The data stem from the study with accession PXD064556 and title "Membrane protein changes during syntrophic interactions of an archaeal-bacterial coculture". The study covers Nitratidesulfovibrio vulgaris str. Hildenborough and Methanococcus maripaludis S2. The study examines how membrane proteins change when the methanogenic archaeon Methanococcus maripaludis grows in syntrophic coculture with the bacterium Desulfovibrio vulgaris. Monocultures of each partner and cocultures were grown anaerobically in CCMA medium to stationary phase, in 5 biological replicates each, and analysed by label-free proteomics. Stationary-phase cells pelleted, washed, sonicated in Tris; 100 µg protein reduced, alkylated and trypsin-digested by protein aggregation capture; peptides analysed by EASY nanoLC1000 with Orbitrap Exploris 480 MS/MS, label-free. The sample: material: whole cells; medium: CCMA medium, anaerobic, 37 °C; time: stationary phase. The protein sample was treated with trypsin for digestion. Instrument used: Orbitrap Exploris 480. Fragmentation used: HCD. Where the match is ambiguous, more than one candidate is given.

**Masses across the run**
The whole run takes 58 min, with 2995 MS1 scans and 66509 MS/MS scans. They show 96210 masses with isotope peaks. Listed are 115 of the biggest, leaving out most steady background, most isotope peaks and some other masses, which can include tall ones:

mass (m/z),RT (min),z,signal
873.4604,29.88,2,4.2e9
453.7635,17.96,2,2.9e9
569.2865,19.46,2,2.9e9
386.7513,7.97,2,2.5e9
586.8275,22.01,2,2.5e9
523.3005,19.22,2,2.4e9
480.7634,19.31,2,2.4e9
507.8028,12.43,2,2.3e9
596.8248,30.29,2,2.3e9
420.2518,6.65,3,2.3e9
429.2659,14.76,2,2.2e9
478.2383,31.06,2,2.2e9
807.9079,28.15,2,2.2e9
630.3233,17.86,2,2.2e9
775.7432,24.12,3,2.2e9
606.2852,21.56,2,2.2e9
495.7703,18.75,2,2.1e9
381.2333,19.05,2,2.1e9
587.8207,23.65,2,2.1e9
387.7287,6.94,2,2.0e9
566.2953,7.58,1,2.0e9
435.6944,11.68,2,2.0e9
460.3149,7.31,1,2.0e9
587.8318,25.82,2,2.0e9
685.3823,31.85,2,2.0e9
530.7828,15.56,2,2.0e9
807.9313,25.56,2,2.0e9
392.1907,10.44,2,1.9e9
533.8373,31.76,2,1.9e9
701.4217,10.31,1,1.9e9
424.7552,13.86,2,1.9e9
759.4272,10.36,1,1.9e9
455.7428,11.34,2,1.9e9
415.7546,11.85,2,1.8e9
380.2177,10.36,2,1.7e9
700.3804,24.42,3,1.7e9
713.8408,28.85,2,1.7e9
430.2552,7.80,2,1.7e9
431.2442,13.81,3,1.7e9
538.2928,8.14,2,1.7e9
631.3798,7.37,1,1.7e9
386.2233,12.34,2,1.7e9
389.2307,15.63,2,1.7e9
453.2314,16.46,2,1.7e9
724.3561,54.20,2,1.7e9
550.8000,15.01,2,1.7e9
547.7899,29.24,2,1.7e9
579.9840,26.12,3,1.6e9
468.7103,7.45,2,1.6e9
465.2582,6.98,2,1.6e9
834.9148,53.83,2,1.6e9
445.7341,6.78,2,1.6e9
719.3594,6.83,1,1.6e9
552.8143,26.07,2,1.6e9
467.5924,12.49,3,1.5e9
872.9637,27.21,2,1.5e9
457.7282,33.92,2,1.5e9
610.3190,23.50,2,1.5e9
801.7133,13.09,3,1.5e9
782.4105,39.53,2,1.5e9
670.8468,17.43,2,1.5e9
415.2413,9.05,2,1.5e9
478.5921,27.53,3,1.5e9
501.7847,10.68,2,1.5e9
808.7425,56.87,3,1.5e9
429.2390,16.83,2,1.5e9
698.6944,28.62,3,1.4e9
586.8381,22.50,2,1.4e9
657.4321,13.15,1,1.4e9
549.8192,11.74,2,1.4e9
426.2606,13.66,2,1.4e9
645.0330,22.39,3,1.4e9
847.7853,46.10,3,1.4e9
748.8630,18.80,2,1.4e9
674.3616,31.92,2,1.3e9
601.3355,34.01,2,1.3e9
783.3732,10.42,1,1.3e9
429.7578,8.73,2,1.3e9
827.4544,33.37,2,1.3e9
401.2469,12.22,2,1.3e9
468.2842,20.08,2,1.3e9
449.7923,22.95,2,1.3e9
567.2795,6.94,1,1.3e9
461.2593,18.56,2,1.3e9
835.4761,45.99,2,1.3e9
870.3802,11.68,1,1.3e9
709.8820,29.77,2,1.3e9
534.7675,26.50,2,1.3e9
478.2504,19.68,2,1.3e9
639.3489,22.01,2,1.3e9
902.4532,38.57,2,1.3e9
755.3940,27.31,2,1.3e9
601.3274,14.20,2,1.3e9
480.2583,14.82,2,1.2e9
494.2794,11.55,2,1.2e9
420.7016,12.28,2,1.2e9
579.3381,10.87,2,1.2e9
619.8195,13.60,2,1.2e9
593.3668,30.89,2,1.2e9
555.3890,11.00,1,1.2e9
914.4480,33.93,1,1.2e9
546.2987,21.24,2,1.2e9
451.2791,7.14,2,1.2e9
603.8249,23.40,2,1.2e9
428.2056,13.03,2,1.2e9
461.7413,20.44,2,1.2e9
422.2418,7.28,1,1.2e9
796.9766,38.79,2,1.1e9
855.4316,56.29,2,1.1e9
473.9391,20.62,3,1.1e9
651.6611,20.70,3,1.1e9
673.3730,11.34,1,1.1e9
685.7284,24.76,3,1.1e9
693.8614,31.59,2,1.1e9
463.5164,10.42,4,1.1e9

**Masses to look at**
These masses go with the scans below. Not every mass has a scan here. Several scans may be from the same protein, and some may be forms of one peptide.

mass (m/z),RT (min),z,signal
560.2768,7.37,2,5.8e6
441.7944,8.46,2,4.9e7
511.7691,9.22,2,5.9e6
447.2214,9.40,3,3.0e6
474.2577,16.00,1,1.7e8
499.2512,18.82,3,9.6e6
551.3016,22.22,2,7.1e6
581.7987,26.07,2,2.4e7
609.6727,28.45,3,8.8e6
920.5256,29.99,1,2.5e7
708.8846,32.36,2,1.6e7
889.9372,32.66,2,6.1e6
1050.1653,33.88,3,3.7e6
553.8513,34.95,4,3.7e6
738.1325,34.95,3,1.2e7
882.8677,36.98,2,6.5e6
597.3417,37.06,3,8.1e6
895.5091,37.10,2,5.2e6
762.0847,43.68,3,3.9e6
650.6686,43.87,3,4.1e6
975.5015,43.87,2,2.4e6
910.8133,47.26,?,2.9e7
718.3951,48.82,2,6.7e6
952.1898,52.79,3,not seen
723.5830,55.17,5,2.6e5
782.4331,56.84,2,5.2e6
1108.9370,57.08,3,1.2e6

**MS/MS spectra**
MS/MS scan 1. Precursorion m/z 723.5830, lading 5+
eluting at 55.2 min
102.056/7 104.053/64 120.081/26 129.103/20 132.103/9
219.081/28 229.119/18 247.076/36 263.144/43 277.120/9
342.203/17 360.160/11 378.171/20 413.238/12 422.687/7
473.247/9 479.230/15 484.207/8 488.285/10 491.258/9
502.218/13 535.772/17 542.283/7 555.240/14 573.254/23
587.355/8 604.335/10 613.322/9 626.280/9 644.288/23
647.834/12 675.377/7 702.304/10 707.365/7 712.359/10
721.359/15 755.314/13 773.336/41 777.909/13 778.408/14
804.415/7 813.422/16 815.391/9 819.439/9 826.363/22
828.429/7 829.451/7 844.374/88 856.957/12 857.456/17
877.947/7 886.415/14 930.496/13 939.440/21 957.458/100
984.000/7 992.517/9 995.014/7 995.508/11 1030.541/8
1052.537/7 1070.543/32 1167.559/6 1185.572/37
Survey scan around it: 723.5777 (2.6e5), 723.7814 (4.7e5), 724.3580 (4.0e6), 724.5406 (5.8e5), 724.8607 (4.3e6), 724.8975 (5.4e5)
Assigned peaks:
  488.285 y4
  587.355 y5 +V
  819.439 y7 +TM
  856.957 y15(2+)
  930.496 y16(2+) +F
  995.014 y17(2+) +E
  1030.541 y18(2+) +A
  647.834 b14(2+)
  721.359 b15(2+) +F
  777.909 b16(2+) +I
  813.422 b17(2+) +A
  877.947 b18(2+) +E
  712.359 b15-18(2+)
  804.415 b17-18(2+)
  360.160 internal MVE
  102.056 E immonium
  104.053 M immonium
  120.081 F immonium
  778.408 b16(2+) iso1
  857.456 y15(2+) iso1
  995.508 y17(2+) iso1
Rank 1: KVADGDLGAHVSGSFIAEFGELKHSLETMVEALR
Match confidence: probable, 90%
Protein: Methyl-accepting chemotaxis protein (DVU_2585, Q728L8, Nitratidesulfovibrio vulgaris)
Further peaks fit a co-eluting peptide: AATEEAAEALIDML (2+), giving y1 132.103, y2 263.144, y3 378.171, y4 491.258, b5 502.218, b6 573.254, b7 644.288, y6 675.377, b8 773.336, b9 844.374, b10 957.458, b11 1070.543, b12 1185.572

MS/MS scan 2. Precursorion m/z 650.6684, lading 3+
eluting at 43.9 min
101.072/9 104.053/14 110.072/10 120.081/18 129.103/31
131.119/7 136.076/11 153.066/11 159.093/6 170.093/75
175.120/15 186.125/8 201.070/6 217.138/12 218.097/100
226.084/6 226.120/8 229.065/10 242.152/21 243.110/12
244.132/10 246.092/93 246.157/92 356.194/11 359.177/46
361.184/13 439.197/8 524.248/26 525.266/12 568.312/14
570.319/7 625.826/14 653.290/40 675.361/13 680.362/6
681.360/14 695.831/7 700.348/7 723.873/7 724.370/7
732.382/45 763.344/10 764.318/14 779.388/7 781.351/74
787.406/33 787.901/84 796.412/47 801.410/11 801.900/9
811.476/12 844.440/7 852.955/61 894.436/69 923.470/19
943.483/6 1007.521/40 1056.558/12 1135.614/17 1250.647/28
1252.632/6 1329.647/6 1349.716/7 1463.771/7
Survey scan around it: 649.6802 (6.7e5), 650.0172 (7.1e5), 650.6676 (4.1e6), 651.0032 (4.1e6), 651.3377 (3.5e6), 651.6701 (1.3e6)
Assigned peaks:
  175.120 y1 +R
  246.157 y2 +A
  361.184 y3 +D
  524.248 y4 +Y
  653.290 y5 +E
  781.351 y6 +Q
  894.436 y7 +L
  1007.521 y8 +L
  1135.614 y9 +K
  568.312 y9(2+)
  1250.647 y10 +D
  625.826 y10(2+)
  1349.716 y11 +V
  675.361 y11(2+)
  732.382 y12(2+) +N
  796.412 y13(2+) +Q
  852.955 y14(2+) +I
  246.092 b2 +NM
  359.177 b3 +I
  700.348 b6 +QNV
  1056.558 b9 +DKL
  763.344 y6-18
  764.318 y6-17
  723.873 y12-17(2+)
  787.406 y13-18(2+)
  787.901 y13-17(2+)
  844.440 y14-17(2+)
  229.065 b2-17
  218.097 a2
  242.152 internal IQ
  243.110 internal QN
  244.132 internal DK
  356.194 internal IQN
  101.072 Q immonium
  104.053 M immonium
  136.076 Y immonium
  724.370 y12-17(2+) iso1
Rank 1: NMIQNVDKLLQEYDAR
Match confidence: secure, 99%
Protein: Methyl-accepting chemotaxis protein (DVU_2585, Q728L8, Nitratidesulfovibrio vulgaris)

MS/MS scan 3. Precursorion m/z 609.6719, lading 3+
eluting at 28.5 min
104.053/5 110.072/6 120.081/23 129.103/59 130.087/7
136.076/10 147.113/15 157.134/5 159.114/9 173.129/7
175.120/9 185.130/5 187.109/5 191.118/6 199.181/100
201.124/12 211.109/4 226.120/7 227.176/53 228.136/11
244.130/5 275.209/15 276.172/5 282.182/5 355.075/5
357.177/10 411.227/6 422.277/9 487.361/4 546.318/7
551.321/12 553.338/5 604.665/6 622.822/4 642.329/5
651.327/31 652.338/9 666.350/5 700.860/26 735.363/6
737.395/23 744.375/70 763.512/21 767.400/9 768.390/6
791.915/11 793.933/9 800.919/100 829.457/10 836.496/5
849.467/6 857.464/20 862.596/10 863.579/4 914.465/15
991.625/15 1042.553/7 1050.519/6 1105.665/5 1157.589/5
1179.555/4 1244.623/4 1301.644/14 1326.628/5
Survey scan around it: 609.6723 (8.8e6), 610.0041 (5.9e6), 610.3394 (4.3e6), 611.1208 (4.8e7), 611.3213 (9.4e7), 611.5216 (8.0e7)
Assigned peaks:
  147.113 y1 +K
  275.209 y2 +K
  422.277 y3 +F
  551.321 y4 +E
  666.350 y5 +D
  767.400 y6 +T
  914.465 y7 +F
  1042.553 y8 +K
  1157.589 y9 +D
  1244.623 y10 +S
  1301.644 y11 +G
  651.327 y11(2+)
  700.860 y12(2+) +V
  744.375 y13(2+) +S
  800.919 y14(2+) +L
  857.464 y15(2+) +L
  227.176 b2 +LL
  129.103 y1-18
  130.087 y1-17
  735.363 y13-18(2+)
  791.915 y14-18(2+)
  768.390 b14-17(2+)
  199.181 a2
  159.114 internal SV-28
  173.129 internal LS-28
  187.109 internal SV
  201.124 internal LS
  244.130 internal DK
  276.172 internal KF
  120.081 F immonium
Rank 1: LLLSVGSDKFTDEFKK
Match confidence: secure, 99%
Protein: Conserved hypothetical archaeal protein (MMP1499, Q6LX53, Methanococcus maripaludis)

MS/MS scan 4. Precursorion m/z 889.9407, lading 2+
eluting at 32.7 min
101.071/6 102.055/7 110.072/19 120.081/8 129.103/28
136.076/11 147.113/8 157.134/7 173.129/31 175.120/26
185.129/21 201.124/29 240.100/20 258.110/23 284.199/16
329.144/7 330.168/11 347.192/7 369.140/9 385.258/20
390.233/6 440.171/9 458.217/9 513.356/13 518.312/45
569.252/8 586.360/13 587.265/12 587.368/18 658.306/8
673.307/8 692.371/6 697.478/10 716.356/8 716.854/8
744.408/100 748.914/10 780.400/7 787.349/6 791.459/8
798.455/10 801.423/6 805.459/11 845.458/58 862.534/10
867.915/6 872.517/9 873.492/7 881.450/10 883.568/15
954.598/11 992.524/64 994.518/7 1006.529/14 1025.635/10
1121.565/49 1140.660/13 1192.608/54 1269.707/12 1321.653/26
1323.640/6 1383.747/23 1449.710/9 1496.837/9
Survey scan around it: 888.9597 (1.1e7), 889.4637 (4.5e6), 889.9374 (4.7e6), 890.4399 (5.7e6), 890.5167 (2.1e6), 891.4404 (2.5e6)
Assigned peaks:
  175.120 y1 +R
  518.312 y4 +PFV
  744.408 y6 +PE
  845.458 y7 +T
  992.524 y8 +F
  1121.565 y9 +E
  1192.608 y10 +A
  1321.653 y11 +E
  1449.710 y12 +Q
  201.124 b2 +SL
  330.168 b3 +E
  587.265 b5 +QE
  658.306 b6 +A
  787.349 b7 +E
  716.356 y12-18(2+)
  173.129 a2
  240.100 internal EQ-18
  258.110 internal EQ
  329.144 internal QEA
  101.071 Q immonium
  102.055 E immonium
  120.081 F immonium
  716.854 y12-18(2+) iso1
Rank 1: SLEQEAEFTPEPFVR
Match confidence: secure, 99%
Protein: Uncharacterized protein (DVU_0939, Q72DJ0, Nitratidesulfovibrio vulgaris)
Further peaks fit a co-eluting peptide: LAVLNEDAAWAIKPIR (2+), giving b2 185.129, b3 284.199, y3 385.258, y4 513.356, y6 697.478, y8 954.598, y9 1025.635, y10 1140.660, y11 1269.707, y12 1383.747, y13 1496.837

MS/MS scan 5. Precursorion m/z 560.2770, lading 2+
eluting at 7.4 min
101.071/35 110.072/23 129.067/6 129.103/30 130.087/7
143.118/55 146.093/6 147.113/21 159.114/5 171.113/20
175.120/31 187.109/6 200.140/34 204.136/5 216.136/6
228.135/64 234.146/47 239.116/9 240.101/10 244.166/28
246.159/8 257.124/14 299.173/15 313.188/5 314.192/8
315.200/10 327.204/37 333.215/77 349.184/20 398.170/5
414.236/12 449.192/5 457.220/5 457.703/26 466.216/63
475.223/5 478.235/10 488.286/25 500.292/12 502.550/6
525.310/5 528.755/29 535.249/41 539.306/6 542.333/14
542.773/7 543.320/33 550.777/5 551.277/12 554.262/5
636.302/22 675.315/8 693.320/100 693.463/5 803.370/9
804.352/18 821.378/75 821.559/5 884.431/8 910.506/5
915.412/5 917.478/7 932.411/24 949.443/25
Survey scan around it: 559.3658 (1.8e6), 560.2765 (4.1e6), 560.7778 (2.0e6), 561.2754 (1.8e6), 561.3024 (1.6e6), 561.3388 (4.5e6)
Assigned peaks:
  175.120 y1 +R
  349.184 y3 +SS
  478.235 y4 +E
  535.249 y5 +G
  636.302 y6 +T
  693.320 y7 +G
  821.378 y8 +Q
  949.443 y9 +Q
  475.223 y9(2+)
  171.113 b2 +GI
  299.173 b3 +Q
  675.315 y7-18
  803.370 y8-18
  804.352 y8-17
  932.411 y9-17
  466.216 y9-18(2+)
  143.118 a2
  551.277 precursor-18(2+)
  257.124 internal QQ
  101.071 Q immonium
Rank 1: GIQQGTGESSR
Match confidence: secure, 99%
Protein: Methyl-accepting chemotaxis protein (DVU_2585, Q728L8, Nitratidesulfovibrio vulgaris)

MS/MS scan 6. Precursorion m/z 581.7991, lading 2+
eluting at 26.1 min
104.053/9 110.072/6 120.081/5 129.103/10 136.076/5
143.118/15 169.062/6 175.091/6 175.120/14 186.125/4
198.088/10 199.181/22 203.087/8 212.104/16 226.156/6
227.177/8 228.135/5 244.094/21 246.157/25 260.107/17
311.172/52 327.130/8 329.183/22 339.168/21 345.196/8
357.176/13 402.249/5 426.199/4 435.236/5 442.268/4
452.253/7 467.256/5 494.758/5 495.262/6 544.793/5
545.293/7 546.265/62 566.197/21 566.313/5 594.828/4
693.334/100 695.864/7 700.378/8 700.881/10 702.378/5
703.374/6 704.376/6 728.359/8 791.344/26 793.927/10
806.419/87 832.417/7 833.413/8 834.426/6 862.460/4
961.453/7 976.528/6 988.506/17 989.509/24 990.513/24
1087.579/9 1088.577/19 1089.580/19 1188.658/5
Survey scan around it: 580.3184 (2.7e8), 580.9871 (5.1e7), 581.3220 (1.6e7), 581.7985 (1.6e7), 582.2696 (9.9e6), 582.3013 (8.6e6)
Assigned peaks:
  175.120 y1 +R
  246.157 y2 +A
  546.265 y5 +GQD
  693.334 y6 +F
  806.419 y7 +L
  976.528 y9 +GI
  244.094 b3 +EGG
  357.176 b4 +I
  169.062 b2-18
  339.168 b4-18
  452.253 b5-18
  329.183 a4
  199.181 internal IL-28
  227.177 internal IL
  228.135 internal GGI
  120.081 F immonium
Rank 1: EGGILFGQDAR
Match confidence: secure, 99%
Protein: Dihydroorotate dehydrogenase (pyrD, Q725V9, Nitratidesulfovibrio vulgaris)

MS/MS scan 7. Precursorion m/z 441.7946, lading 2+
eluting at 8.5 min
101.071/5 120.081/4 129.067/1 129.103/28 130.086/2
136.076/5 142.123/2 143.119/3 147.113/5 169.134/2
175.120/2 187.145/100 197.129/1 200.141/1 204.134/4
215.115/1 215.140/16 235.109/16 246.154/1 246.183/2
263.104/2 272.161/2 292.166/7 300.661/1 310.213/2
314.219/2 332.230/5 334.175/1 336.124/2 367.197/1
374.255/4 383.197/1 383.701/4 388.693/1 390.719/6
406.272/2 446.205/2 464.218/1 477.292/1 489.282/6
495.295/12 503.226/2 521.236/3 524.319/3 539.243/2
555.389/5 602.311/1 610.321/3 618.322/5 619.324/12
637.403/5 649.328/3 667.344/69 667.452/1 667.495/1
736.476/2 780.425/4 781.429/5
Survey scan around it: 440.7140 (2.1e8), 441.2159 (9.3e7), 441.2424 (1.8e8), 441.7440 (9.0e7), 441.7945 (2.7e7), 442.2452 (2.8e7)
Assigned peaks:
  147.113 y1 +K
  246.183 y2 +V
  555.389 y5 +PVI
  406.272 y8(2+) +GAK
  129.067 b2 +AG
  524.319 b6
  637.403 b7 +I
  736.476 b8 +V
  129.103 y1-18
  130.086 y1-17
  101.071 a2
Rank 1: AGAKPVIVK
Match confidence: probable, 90%
Protein: Dihydroorotate dehydrogenase (pyrD, Q725V9, Nitratidesulfovibrio vulgaris)
Further peaks fit a co-eluting peptide: TLGDYKGK (2+), giving y2 204.134, b2 215.140, b3 272.161, y3 332.230, y4 495.295, y5 610.321, y6 667.344, y7 780.425

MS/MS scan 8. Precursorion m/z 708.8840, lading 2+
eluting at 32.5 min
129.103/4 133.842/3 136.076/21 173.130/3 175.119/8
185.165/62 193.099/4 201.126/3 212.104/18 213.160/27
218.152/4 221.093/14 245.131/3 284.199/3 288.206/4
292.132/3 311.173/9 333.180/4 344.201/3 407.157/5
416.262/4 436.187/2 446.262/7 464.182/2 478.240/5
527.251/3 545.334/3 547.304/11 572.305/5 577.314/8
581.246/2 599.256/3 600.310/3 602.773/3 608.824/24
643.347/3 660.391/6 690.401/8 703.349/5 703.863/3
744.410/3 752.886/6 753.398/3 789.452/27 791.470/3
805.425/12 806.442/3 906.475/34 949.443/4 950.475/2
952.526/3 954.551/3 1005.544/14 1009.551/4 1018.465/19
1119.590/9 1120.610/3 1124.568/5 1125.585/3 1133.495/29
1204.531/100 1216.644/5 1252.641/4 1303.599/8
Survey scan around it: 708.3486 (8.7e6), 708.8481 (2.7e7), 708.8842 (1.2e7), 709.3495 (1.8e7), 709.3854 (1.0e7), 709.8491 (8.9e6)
Assigned peaks:
  175.119 y1 +R
  478.240 y4 +TMA
  577.314 y5 +V
  690.401 y6 +I
  805.425 y7 +D
  906.475 y8 +T
  1005.544 y9 +V
  1119.590 y10 +N
  1216.644 y11 +P
  608.824 y11(2+)
  201.126 b2 +LS
  600.310 y11-17(2+)
  173.130 a2
  311.173 internal PNV
  527.251 internal PNVTD
Rank 1: LSPNVTDIVTMAR
Match confidence: secure, 99%
Protein: Dihydroorotate dehydrogenase (pyrD, Q725V9, Nitratidesulfovibrio vulgaris)

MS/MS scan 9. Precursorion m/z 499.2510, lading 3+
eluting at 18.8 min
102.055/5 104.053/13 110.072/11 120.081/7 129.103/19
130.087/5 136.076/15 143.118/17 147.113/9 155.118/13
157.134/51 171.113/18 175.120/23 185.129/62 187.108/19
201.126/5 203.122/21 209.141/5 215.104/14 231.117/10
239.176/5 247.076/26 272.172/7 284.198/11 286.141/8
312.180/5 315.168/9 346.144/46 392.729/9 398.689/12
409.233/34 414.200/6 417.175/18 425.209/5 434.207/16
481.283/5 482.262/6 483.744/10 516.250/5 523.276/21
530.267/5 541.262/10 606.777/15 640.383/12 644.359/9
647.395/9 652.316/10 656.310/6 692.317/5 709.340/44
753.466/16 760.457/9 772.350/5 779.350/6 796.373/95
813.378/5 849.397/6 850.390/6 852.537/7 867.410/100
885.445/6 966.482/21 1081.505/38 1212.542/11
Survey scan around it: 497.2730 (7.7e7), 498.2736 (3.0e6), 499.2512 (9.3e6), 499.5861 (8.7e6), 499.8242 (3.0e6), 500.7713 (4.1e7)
Assigned peaks:
  175.120 y1 +R
  312.180 y2 +H
  409.233 y3 +P
  523.276 y4 +N
  652.316 y5 +E
  709.340 y6 +G
  796.373 y7 +S
  398.689 y7(2+)
  867.410 y8 +A
  434.207 y8(2+)
  966.482 y9 +V
  483.744 y9(2+)
  1081.505 y10 +D
  541.262 y10(2+)
  1212.542 y11 +M
  606.777 y11(2+)
  656.310 y12(2+) +V
  185.129 b2 +IA
  284.198 b3 +V
  530.267 b5 +MD
  692.317 y6-17
  779.350 y7-17
  849.397 y8-18
  850.390 y8-17
  157.134 a2
  143.118 internal AV-28
  171.113 internal AV
  187.108 internal DV-28
  203.122 internal VM-28
  215.104 internal DV
  231.117 internal VM
  247.076 internal MD
  286.141 internal DVA
  315.168 internal VASG
  346.144 internal VMD
  102.055 E immonium
  104.053 M immonium
  110.072 H immonium
Rank 1: IAVMDVASGENPHR
Match confidence: secure, 99%
Protein: Uncharacterized protein (DVU_0939, Q72DJ0, Nitratidesulfovibrio vulgaris)

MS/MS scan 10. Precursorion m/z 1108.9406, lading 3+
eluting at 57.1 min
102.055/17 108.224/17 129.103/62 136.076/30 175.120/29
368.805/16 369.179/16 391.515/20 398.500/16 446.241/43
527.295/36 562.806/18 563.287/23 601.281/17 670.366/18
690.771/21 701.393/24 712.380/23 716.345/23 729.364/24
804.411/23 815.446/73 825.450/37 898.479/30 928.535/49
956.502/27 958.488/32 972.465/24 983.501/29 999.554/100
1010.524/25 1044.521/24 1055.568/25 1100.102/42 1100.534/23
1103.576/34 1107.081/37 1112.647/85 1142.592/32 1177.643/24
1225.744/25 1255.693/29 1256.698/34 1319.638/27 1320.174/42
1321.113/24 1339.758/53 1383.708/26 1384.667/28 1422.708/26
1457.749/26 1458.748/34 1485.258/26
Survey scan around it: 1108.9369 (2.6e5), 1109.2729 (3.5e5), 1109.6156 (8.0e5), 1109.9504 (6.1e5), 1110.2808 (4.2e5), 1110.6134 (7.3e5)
Assigned peaks:
  175.120 y1 +R
  446.241 y4 +EAA
  701.393 y7 +AAI
  815.446 y8 +N
  928.535 y9 +L
  999.554 y10 +A
  1112.647 y11 +L
  1225.744 y12 +L
  1339.758 y13 +N
  527.295 b5
  712.380 b7 +GQ
  825.450 b8 +I
  956.502 b9 +M
  1142.592 b11 +SV
  1255.693 b12 +I
  1457.749 b14 +SD
  729.364 b14(2+)
  1107.081 b21(2+)
  1383.708 b27(2+)
  983.501 y19-17(2+)
  562.806 b11-18(2+)
  563.287 b11-17(2+)
  102.055 E immonium
  1256.698 b12 iso1
  1458.748 b14 iso1
Rank 1: RADAIGQIMSVISDIADQTNLLALNAAIEAAR
Match confidence: probable, 90%
Protein: Methyl-accepting chemotaxis protein (DVU_2585, Q728L8, Nitratidesulfovibrio vulgaris)

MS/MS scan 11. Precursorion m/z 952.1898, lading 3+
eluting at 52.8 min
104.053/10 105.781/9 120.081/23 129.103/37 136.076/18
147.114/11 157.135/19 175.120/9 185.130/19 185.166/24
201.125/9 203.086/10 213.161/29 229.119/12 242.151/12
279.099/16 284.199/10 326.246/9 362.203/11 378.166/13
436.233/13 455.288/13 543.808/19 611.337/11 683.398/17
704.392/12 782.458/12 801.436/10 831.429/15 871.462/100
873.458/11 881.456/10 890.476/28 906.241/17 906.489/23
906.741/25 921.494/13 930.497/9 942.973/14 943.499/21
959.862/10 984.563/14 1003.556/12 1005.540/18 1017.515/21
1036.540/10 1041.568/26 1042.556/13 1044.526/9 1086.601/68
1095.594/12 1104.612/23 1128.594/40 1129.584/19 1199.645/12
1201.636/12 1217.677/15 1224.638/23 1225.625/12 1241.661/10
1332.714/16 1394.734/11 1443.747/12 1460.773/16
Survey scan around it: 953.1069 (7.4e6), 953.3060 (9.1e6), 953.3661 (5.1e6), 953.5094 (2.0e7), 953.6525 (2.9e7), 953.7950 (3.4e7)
Assigned peaks:
  147.114 y1 +K
  611.337 y5
  871.462 y7 +PY
  436.233 y7(2+)
  1041.568 y9 +GI
  1128.594 y10 +S
  1241.661 y11 +I
  1036.540 y18(2+)
  213.161 b2 +VL
  326.246 b3 +L
  455.288 b4 +E
  683.398 b6 +LD
  782.458 b7 +V
  129.103 y1-18
  1224.638 y11-17
  185.166 a2
  120.081 F immonium
  136.076 Y immonium
Rank 1: VLLELDVPLKEFSEISGIPYSTLYK via the M+1 peak
Match confidence: probable, 90%
Protein: Conserved hypothetical archaeal protein (MMP1499, Q6LX53, Methanococcus maripaludis)

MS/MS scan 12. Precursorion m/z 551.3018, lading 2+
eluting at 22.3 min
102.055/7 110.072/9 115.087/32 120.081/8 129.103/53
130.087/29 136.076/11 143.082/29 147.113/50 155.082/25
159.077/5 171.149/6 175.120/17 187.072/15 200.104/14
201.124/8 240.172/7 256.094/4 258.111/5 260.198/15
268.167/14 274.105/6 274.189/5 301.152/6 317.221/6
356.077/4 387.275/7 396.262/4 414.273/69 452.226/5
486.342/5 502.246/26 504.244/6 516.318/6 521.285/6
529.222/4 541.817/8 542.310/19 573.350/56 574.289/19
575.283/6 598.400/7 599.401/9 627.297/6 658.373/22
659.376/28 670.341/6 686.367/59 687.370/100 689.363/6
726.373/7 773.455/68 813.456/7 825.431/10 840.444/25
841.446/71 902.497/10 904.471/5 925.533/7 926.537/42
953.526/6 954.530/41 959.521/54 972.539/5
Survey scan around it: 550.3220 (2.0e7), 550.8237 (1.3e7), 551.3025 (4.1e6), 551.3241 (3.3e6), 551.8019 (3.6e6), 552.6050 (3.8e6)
Assigned peaks:
  175.120 y1 +R
  274.189 y2 +V
  387.275 y3 +I
  516.318 y4 +E
  773.455 y7 +SLG
  902.497 y8 +E
  959.521 y9 +G
  143.082 b2 +AA
  200.104 b3 +G
  115.087 a2
  102.055 E immonium
Rank 1: AAGESLGEIVR
Match confidence: secure, 99%
Protein: Methyl-accepting chemotaxis protein (DVU_2585, Q728L8, Nitratidesulfovibrio vulgaris)
Further peaks fit a co-eluting peptide: RVMDALPGLK (2+), giving y1 147.113, y2 260.198, y3 317.221, y4 414.273, b4 502.246, b6 686.367, b8 840.444, b9 953.526

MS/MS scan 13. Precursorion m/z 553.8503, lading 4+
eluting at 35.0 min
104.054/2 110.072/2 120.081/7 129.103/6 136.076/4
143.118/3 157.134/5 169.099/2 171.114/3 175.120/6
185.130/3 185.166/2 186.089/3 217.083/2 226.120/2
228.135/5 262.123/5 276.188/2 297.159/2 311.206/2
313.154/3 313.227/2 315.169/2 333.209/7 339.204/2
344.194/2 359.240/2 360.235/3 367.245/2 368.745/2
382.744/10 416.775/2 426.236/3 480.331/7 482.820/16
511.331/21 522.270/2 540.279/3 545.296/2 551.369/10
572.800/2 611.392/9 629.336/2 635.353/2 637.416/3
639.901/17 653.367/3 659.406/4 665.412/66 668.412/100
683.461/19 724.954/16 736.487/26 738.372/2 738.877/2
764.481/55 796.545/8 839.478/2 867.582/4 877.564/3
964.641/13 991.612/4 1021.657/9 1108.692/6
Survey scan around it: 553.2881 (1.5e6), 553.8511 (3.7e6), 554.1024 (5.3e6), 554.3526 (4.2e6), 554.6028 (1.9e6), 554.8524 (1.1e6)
Assigned peaks:
  175.120 y1 +R
  359.240 y3 +AL
  683.461 y6 +KPV
  796.545 y7 +I
  867.582 y8 +A
  964.641 y9 +P
  482.820 y9(2+)
  1021.657 y10 +G
  511.331 y10(2+)
  1108.692 y11 +S
  611.392 y12(2+) +L
  639.901 y13(2+) +G
  668.412 y14(2+) +G
  724.954 y15(2+) +I
  367.245 b3 +RPL
  480.331 b4 +L
  551.369 b5 +A
  276.188 b5(2+)
  665.412 b6 +N
  333.209 b6(2+)
  764.481 b7 +V
  382.744 b7(2+)
  877.564 b8 +I
  991.612 b10 +GG
  659.406 y14-18(2+)
  637.416 a6
  736.487 a7
  143.118 internal IG-28
  157.134 internal LA-28
  169.099 internal PA
  171.114 internal IG
  185.130 internal LA
  186.089 internal AN
  226.120 internal GPA
  228.135 internal IGG
  313.154 internal SGPA
  313.227 internal AIK
  315.169 internal GGLS
  339.204 internal GPAI
Rank 1: RPLLANVIGGLSGPAIKPVALR
Match confidence: secure, 99%
Protein: Dihydroorotate dehydrogenase (pyrD, Q725V9, Nitratidesulfovibrio vulgaris)

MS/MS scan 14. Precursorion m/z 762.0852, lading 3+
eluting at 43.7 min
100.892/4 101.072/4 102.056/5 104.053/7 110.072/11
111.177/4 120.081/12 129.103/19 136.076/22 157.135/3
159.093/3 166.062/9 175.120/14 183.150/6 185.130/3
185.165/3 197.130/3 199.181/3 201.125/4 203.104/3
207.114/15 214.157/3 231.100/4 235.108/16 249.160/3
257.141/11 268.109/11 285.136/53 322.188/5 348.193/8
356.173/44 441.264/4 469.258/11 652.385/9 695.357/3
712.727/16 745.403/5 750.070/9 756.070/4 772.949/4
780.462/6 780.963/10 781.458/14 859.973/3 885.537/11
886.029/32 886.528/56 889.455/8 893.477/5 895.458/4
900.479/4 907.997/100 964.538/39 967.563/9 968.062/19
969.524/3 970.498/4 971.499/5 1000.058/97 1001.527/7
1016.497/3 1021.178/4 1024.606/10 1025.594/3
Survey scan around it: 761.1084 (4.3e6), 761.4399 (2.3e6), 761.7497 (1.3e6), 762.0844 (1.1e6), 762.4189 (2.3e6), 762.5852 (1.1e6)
Assigned peaks:
  175.120 y1 +R
  652.385 y11(2+)
  907.997 y16(2+)
  964.538 y17(2+) +L
  1000.058 y18(2+) +A
  712.727 y19(3+) +H
  285.136 b2 +FH
  356.173 b3 +A
  469.258 b4 +L
  257.141 a2
  441.264 a4
  756.070 precursor-17(3+)
  157.135 internal AL-28
  185.130 internal AL
  197.130 internal PV
  207.114 internal AY-28
  235.108 internal AY
  322.188 internal HAL
  348.193 internal LAY
  101.072 Q immonium
  102.056 E immonium
  110.072 H immonium
  120.081 F immonium
  136.076 Y immonium
Rank 1: FHALPVEADRALAYAQELLR via the M+1 peak
Match confidence: probable, 90%
Protein: Uncharacterized protein (DVU_0939, Q72DJ0, Nitratidesulfovibrio vulgaris)

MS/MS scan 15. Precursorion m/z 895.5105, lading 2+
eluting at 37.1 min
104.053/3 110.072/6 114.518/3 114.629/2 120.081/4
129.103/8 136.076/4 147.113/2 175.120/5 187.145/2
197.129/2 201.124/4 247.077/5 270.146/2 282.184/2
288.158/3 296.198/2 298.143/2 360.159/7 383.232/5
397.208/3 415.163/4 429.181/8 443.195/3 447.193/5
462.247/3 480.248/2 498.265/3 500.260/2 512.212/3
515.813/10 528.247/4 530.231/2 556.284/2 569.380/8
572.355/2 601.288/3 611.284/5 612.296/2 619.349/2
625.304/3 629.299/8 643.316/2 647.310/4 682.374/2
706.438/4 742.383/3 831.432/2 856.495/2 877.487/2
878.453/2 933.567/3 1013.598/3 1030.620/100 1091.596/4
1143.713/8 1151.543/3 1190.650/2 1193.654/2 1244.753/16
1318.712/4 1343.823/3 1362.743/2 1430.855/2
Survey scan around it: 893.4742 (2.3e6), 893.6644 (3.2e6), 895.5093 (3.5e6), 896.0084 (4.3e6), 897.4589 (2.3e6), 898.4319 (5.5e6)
Assigned peaks:
  175.120 y1 +R
  569.380 y5
  706.438 y6 +H
  933.567 y9 +GGL
  1030.620 y10 +P
  515.813 y10(2+)
  1143.713 y11 +I
  572.355 y11(2+)
  1244.753 y12 +T
  1343.823 y13 +V
  1430.855 y14 +S
  247.077 b2 +MD
  360.159 b3 +L
  447.193 b4 +S
  647.310 b6 +VT
  1013.598 y10-17
  429.181 b4-18
  528.247 b5-18
  629.299 b6-18
  742.383 b7-18
  201.124 internal LS
  270.146 internal SVT-18
  282.184 internal PLA
  288.158 internal SVT
  462.247 internal PGGLH
  104.053 M immonium
  110.072 H immonium
Rank 1: MDLSVTIPGGLHPLALR
Match confidence: secure, 99%
Protein: Dihydroorotate dehydrogenase (pyrD, Q725V9, Nitratidesulfovibrio vulgaris)

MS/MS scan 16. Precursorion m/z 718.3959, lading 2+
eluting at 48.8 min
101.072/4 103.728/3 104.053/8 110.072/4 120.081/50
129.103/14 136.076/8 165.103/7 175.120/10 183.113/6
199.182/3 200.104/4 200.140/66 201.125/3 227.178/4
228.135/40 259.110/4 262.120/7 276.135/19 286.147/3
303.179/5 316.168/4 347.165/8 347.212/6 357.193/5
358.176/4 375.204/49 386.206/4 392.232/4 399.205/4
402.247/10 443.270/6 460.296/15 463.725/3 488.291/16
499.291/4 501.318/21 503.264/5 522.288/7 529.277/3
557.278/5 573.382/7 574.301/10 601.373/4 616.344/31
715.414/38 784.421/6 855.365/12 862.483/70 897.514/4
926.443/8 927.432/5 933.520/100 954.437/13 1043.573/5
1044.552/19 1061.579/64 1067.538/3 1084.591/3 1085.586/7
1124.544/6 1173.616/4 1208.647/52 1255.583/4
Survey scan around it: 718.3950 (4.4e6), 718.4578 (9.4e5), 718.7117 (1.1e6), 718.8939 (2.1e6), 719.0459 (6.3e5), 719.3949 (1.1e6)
Assigned peaks:
  175.120 y1 +R
  303.179 y2 +Q
  402.247 y3 +V
  501.318 y4 +V
  616.344 y5 +D
  715.414 y6 +V
  862.483 y7 +F
  933.520 y8 +A
  1061.579 y9 +Q
  1208.647 y10 +F
  228.135 b2 +NL
  375.204 b3 +F
  503.264 b4 +Q
  574.301 b5 +A
  1043.573 y9-18
  1044.552 y9-17
  522.288 y9-18(2+)
  357.193 b3-18
  358.176 b3-17
  557.278 b5-17
  200.140 a2
  347.212 a3
  200.104 internal QA
  276.135 internal FQ
  101.072 Q immonium
  120.081 F immonium
Rank 1: NLFQAFVDVVQR
Match confidence: secure, 99%
Protein: Methyl-accepting chemotaxis protein (DVU_2585, Q728L8, Nitratidesulfovibrio vulgaris)

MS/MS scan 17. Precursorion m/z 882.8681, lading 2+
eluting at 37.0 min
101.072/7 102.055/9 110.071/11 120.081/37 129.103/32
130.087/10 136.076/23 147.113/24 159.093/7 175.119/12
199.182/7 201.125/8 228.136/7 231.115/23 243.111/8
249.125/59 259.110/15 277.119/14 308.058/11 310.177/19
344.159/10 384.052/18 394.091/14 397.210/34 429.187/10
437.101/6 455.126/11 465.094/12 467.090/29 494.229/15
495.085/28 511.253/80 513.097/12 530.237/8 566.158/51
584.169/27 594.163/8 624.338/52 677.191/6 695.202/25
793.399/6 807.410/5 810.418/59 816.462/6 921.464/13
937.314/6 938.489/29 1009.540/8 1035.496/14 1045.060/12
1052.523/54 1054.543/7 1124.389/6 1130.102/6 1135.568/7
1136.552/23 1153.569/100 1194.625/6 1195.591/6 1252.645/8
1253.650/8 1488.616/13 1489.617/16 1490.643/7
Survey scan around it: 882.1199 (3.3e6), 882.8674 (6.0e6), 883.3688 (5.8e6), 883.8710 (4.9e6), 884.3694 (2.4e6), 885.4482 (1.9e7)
Assigned peaks: -
Rank 1: unidentified

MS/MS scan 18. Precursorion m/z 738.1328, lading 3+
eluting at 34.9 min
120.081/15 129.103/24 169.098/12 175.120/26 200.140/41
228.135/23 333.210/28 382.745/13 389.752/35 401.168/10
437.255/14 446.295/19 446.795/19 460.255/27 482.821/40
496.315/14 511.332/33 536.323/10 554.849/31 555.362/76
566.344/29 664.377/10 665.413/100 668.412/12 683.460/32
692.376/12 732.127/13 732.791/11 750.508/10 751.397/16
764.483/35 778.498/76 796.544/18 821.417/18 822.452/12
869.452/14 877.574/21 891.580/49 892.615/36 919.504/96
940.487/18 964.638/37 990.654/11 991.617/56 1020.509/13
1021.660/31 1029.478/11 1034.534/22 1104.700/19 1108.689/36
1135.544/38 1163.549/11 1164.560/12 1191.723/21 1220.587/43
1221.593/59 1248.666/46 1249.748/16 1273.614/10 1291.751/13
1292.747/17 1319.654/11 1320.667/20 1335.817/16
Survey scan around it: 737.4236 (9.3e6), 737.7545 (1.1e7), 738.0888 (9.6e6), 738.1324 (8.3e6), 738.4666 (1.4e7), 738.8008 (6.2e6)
Same neutral mass as scan 13, at another charge and at about the same time. The peaks in common include that scan's y6, y7, y9, y9(2+), y10, y10(2+), y11 and y14(2+).
Assigned peaks:
  175.120 y1 +R
  555.362 y5
  683.460 y6 +K
  796.544 y7 +I
  964.638 y9 +PA
  482.821 y9(2+)
  1021.660 y10 +G
  511.332 y10(2+)
  1108.689 y11 +S
  554.849 y11(2+)
  1335.817 y14 +GGL
  668.412 y14(2+)
  665.413 b6
  333.210 b6(2+)
  764.483 b7 +V
  382.745 b7(2+)
  877.574 b8 +I
  991.617 b10 +GG
  1104.700 b11 +L
  1191.723 b12 +S
  732.127 precursor-18(3+)
  169.098 internal PA
  228.135 internal IGG
Rank 1: RPLLANVIGGLSGPAIKPVALR
Match confidence: secure, 99%
Protein: Dihydroorotate dehydrogenase (pyrD, Q725V9, Nitratidesulfovibrio vulgaris)
Further peaks fit a co-eluting peptide: RAPGLAVILVGEDPASQVYVR (3+), giving y3 437.255, y4 536.323, b6 566.344, y5 664.377, b8 778.498, y7 822.452, b9 891.580, y8 919.504, b10 990.654, y9 1034.534, b13 1291.751

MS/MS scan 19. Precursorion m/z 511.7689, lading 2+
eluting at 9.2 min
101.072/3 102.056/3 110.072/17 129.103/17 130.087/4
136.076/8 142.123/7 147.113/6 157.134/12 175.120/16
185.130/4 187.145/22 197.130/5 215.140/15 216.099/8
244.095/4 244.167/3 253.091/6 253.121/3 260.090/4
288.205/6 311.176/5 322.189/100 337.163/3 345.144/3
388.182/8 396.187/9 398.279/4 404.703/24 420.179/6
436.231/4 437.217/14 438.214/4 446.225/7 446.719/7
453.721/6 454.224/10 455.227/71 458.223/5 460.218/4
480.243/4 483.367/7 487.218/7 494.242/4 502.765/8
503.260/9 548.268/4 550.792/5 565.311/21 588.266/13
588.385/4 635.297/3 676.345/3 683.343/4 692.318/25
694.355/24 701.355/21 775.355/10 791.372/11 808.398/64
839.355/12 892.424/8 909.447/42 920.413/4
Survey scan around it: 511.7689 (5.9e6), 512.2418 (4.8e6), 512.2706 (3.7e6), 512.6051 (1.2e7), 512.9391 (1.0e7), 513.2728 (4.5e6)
Assigned peaks:
  175.120 y1 +R
  322.189 y2 +F
  437.217 y3 +D
  565.311 y4 +K
  694.355 y5 +E
  808.398 y6 +N
  404.703 y6(2+)
  909.447 y7 +T
  455.227 y7(2+)
  215.140 b2 +IT
  458.223 b4 +NE
  701.355 b6 +KD
  676.345 y5-18
  791.372 y6-17
  396.187 y6-17(2+)
  892.424 y7-17
  446.225 y7-18(2+)
  197.130 b2-18
  311.176 b3-18
  683.343 b6-18
  187.145 a2
  502.765 precursor-18(2+)
  503.260 precursor-17(2+)
  216.099 internal TN
  244.095 internal NE
  345.144 internal TNE
  487.218 internal NEKD
  102.056 E immonium
Rank 1: ITNEKDFR
Match confidence: secure, 99%
Protein: Conserved hypothetical archaeal protein (MMP1499, Q6LX53, Methanococcus maripaludis)

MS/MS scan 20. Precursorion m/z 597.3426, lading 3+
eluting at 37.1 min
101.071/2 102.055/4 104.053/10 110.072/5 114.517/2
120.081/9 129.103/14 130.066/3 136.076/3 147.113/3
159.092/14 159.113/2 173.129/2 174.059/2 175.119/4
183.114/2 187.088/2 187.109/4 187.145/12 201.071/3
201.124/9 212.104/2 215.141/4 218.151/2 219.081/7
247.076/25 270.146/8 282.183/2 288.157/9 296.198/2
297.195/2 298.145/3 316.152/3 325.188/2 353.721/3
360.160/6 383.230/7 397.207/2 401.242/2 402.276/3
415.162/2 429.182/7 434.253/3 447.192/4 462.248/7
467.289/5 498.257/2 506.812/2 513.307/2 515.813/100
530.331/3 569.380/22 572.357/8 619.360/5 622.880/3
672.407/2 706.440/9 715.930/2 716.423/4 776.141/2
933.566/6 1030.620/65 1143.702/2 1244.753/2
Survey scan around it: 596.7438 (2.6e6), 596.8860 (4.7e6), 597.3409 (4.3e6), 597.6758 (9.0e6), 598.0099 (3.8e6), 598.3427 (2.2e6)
Same neutral mass as scan 15, in a different charge state and at about the same time. Recurring here: that scan's y5, y6, y9, y10, y10(2+), y11, y11(2+) and y12.
Assigned peaks:
  175.119 y1 +R
  569.380 y5
  706.440 y6 +H
  353.721 y6(2+)
  933.566 y9 +GGL
  467.289 y9(2+)
  1030.620 y10 +P
  515.813 y10(2+)
  1143.702 y11 +I
  572.357 y11(2+)
  1244.753 y12 +T
  622.880 y12(2+)
  715.930 y14(2+) +SV
  247.076 b2 +MD
  360.160 b3 +L
  447.192 b4 +S
  429.182 b4-18
  219.081 a2
  159.113 internal SV-28
  173.129 internal LS-28
  183.114 internal LS-18
  187.109 internal SV
  187.145 internal TI-28
  201.124 internal LS
  212.104 internal PGG
  215.141 internal TI
  270.146 internal SVT-18
  282.183 internal PLA
  288.157 internal SVT
  316.152 internal DLS
  325.188 internal IPGG
  401.242 internal LSVT
  462.248 internal PGGLH
  104.053 M immonium
  110.072 H immonium
Rank 1: MDLSVTIPGGLHPLALR
Match confidence: secure, 99%
Protein: Dihydroorotate dehydrogenase (pyrD, Q725V9, Nitratidesulfovibrio vulgaris)

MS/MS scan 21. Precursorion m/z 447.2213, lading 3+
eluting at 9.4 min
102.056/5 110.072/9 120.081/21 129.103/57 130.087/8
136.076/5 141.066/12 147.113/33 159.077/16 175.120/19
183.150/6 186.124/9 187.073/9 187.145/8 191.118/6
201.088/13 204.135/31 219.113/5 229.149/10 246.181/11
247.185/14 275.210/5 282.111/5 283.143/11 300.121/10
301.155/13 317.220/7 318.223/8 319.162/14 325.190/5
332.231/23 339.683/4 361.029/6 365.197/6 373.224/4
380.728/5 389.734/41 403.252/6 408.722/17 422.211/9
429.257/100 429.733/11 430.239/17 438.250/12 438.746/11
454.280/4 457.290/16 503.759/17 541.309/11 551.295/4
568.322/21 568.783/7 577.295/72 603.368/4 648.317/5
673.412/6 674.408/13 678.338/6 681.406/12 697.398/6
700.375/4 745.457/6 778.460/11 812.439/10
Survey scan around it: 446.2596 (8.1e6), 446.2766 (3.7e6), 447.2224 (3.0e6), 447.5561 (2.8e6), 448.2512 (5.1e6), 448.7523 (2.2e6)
Assigned peaks:
  175.120 y1 +R
  503.759 y8(2+)
  577.295 y9(2+) +F
  187.073 b2 +GE
  568.783 y9-17(2+)
  159.077 a2
  102.056 E immonium
  120.081 F immonium
Rank 1: GEFTREEGMKR
Match confidence: probable, 90%
Protein: Methyl-accepting chemotaxis protein (DVU_2585, Q728L8, Nitratidesulfovibrio vulgaris)
Further peaks fit a co-eluting peptide: NPINHIGK (2+), giving y1 147.113, y2 204.135, y3 317.220, b3 325.190, y4 454.280, y5 568.322, y6 681.406, y7 778.460

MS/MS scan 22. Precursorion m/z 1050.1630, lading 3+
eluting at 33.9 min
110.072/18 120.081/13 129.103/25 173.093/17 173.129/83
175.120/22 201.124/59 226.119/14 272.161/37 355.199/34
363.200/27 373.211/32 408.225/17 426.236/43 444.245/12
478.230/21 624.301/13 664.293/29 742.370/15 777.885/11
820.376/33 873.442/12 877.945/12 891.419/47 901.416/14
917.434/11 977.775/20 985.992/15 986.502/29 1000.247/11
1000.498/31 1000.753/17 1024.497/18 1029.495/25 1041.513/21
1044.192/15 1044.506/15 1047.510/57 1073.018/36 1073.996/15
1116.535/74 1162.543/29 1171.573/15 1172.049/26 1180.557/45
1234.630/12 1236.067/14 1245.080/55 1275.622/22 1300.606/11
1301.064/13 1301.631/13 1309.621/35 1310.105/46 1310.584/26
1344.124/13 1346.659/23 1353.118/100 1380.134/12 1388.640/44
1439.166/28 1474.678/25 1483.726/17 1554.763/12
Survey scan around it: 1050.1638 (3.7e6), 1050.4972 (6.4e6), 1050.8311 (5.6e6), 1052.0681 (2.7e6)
Assigned peaks:
  175.120 y1 +R
  363.200 y3 +TS
  478.230 y4 +D
  664.293 y6 +AD
  820.376 y8 +GV
  891.419 y9 +A
  1047.510 y11 +GV
  1162.543 y12 +D
  1275.622 y13 +L
  1346.659 y14 +A
  1483.726 y15 +H
  742.370 y15(2+)
  1554.763 y16 +A
  777.885 y16(2+)
  877.945 y18(2+) +SI
  985.992 y20(2+) +SE
  1029.495 y21(2+) +S
  1073.018 y22(2+) +S
  1116.535 y23(2+) +S
  1180.557 y24(2+) +Q
  1245.080 y25(2+) +E
  1309.621 y26(2+) +E
  1353.118 y27(2+) +S
  1388.640 y28(2+) +A
  1439.166 y29(2+) +T
  1474.678 y30(2+) +A
  201.124 b2 +SI
  272.161 b3 +A
  373.211 b4 +T
  444.245 b5 +A
  917.434 b9
  1171.573 y24-18(2+)
  1172.049 y24-17(2+)
  1236.067 y25-18(2+)
  1300.606 y26-18(2+)
  1344.124 y27-18(2+)
  1380.134 y28-17(2+)
  355.199 b4-18
  426.236 b5-18
  173.129 a2
  173.093 internal AT
  110.072 H immonium
  986.502 y20(2+) iso1
Rank 1: SIATASEEQSSSSESIAHALDGVAGVADDTSR
Match confidence: secure, 99%
Protein: Methyl-accepting chemotaxis protein (DVU_2585, Q728L8, Nitratidesulfovibrio vulgaris)

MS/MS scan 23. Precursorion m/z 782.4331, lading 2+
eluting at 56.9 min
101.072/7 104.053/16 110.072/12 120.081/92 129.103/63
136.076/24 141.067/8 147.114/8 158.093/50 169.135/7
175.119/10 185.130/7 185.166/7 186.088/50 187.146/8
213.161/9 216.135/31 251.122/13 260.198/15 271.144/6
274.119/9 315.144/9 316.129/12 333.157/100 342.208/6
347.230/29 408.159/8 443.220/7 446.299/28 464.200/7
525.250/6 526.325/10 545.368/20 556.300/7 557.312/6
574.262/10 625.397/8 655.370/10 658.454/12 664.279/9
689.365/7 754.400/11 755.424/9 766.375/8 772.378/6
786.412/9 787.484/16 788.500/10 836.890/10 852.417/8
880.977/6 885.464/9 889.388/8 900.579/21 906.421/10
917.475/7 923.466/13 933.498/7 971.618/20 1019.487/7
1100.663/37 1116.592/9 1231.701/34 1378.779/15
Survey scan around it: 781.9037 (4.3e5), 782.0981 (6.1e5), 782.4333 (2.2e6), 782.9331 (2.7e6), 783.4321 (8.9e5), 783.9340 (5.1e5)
Assigned peaks:
  260.198 y2 +KI
  347.230 y3 +S
  446.299 y4 +V
  545.368 y5 +V
  658.454 y6 +I
  900.579 y8 +LE
  971.618 y9 +A
  1100.663 y10 +E
  1231.701 y11 +M
  1378.779 y12 +F
  186.088 b2 +NA
  333.157 b3 +F
  464.200 b4 +M
  664.279 b6 +EA
  1019.487 b9 +LEI
  315.144 b3-18
  316.129 b3-17
  889.388 b8-17
  158.093 a2
  185.130 internal AL
  185.166 internal IV-28
  213.161 internal IV
  216.135 internal SK
  408.159 internal FME
  104.053 M immonium
  120.081 F immonium
Rank 1: NAFMEALEIVVSKI
Match confidence: secure, 99%
Protein: Conserved hypothetical archaeal protein (MMP1499, Q6LX53, Methanococcus maripaludis)

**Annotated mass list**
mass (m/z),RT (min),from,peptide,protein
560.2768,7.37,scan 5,GIQQGTGESSR,Methyl-accepting chemotaxis protein (Q728L8)
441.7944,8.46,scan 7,AGAKPVIVK,pyrD
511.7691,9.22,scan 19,ITNEKDFR,Conserved hypothetical archaeal protein (Q6LX53)
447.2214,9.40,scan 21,GEFTREEGMKR,Methyl-accepting chemotaxis protein (Q728L8)
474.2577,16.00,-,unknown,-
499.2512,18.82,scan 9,IAVMDVASGENPHR,Uncharacterized protein (Q72DJ0)
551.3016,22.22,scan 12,AAGESLGEIVR,Methyl-accepting chemotaxis protein (Q728L8)
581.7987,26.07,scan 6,EGGILFGQDAR,pyrD
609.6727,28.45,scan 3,LLLSVGSDKFTDEFKK,Conserved hypothetical archaeal protein (Q6LX53)
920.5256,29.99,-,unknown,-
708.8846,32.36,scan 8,LSPNVTDIVTMAR,pyrD
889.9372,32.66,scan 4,SLEQEAEFTPEPFVR,Uncharacterized protein (Q72DJ0)
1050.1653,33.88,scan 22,SIATASEEQSSSSESIAHALDGVAGVADDTSR,Methyl-accepting chemotaxis protein (Q728L8)
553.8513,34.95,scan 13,RPLLANVIGGLSGPAIKPVALR,pyrD
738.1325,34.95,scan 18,RPLLANVIGGLSGPAIKPVALR,pyrD
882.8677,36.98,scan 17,unknown,-
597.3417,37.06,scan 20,MDLSVTIPGGLHPLALR,pyrD
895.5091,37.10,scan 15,MDLSVTIPGGLHPLALR,pyrD
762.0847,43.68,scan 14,FHALPVEADRALAYAQELLR via the M+1 peak,Uncharacterized protein (Q72DJ0)
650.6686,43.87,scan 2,NMIQNVDKLLQEYDAR,Methyl-accepting chemotaxis protein (Q728L8)
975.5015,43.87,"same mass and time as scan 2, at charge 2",NMIQNVDKLLQEYDAR,Methyl-accepting chemotaxis protein (Q728L8)
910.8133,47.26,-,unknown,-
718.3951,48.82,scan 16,NLFQAFVDVVQR,Methyl-accepting chemotaxis protein (Q728L8)
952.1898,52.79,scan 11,VLLELDVPLKEFSEISGIPYSTLYK via the M+1 peak,Conserved hypothetical archaeal protein (Q6LX53)
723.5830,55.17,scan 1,KVADGDLGAHVSGSFIAEFGELKHSLETMVEALR,Methyl-accepting chemotaxis protein (Q728L8)
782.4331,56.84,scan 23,NAFMEALEIVVSKI,Conserved hypothetical archaeal protein (Q6LX53)
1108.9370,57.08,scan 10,RADAIGQIMSVISDIADQTNLLALNAAIEAAR,Methyl-accepting chemotaxis protein (Q728L8)

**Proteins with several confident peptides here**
- Scans 1, 2, 5, 10, 12, 16, 21 and 22: 8 peptides of Methyl-accepting chemotaxis protein (DVU_2585, Q728L8, Nitratidesulfovibrio vulgaris). These scans cover residues 64-79, 83-93, 162-173, 268-301, 451-482, 517-527, 545-555 and 566-597 of its 626 residues.
- Scans 3, 11, 19 and 23: 4 peptides of Conserved hypothetical archaeal protein (MMP1499, Q6LX53, Methanococcus maripaludis). These scans cover residues 7-55 and 157-170 of its 170 residues.
- Scans 4, 9 and 14: 3 peptides of Uncharacterized protein (DVU_0939, Q72DJ0, Nitratidesulfovibrio vulgaris). These scans cover residues 37-51, 91-104 and 113-132 of its 249 residues.
- Scans 6, 7, 8, 13, 15, 18 and 20: 5 peptides of Dihydroorotate dehydrogenase (pyrD, Q725V9, Nitratidesulfovibrio vulgaris). These scans cover residues 1-17, 138-148, 161-182 and 209-230 of its 307 residues.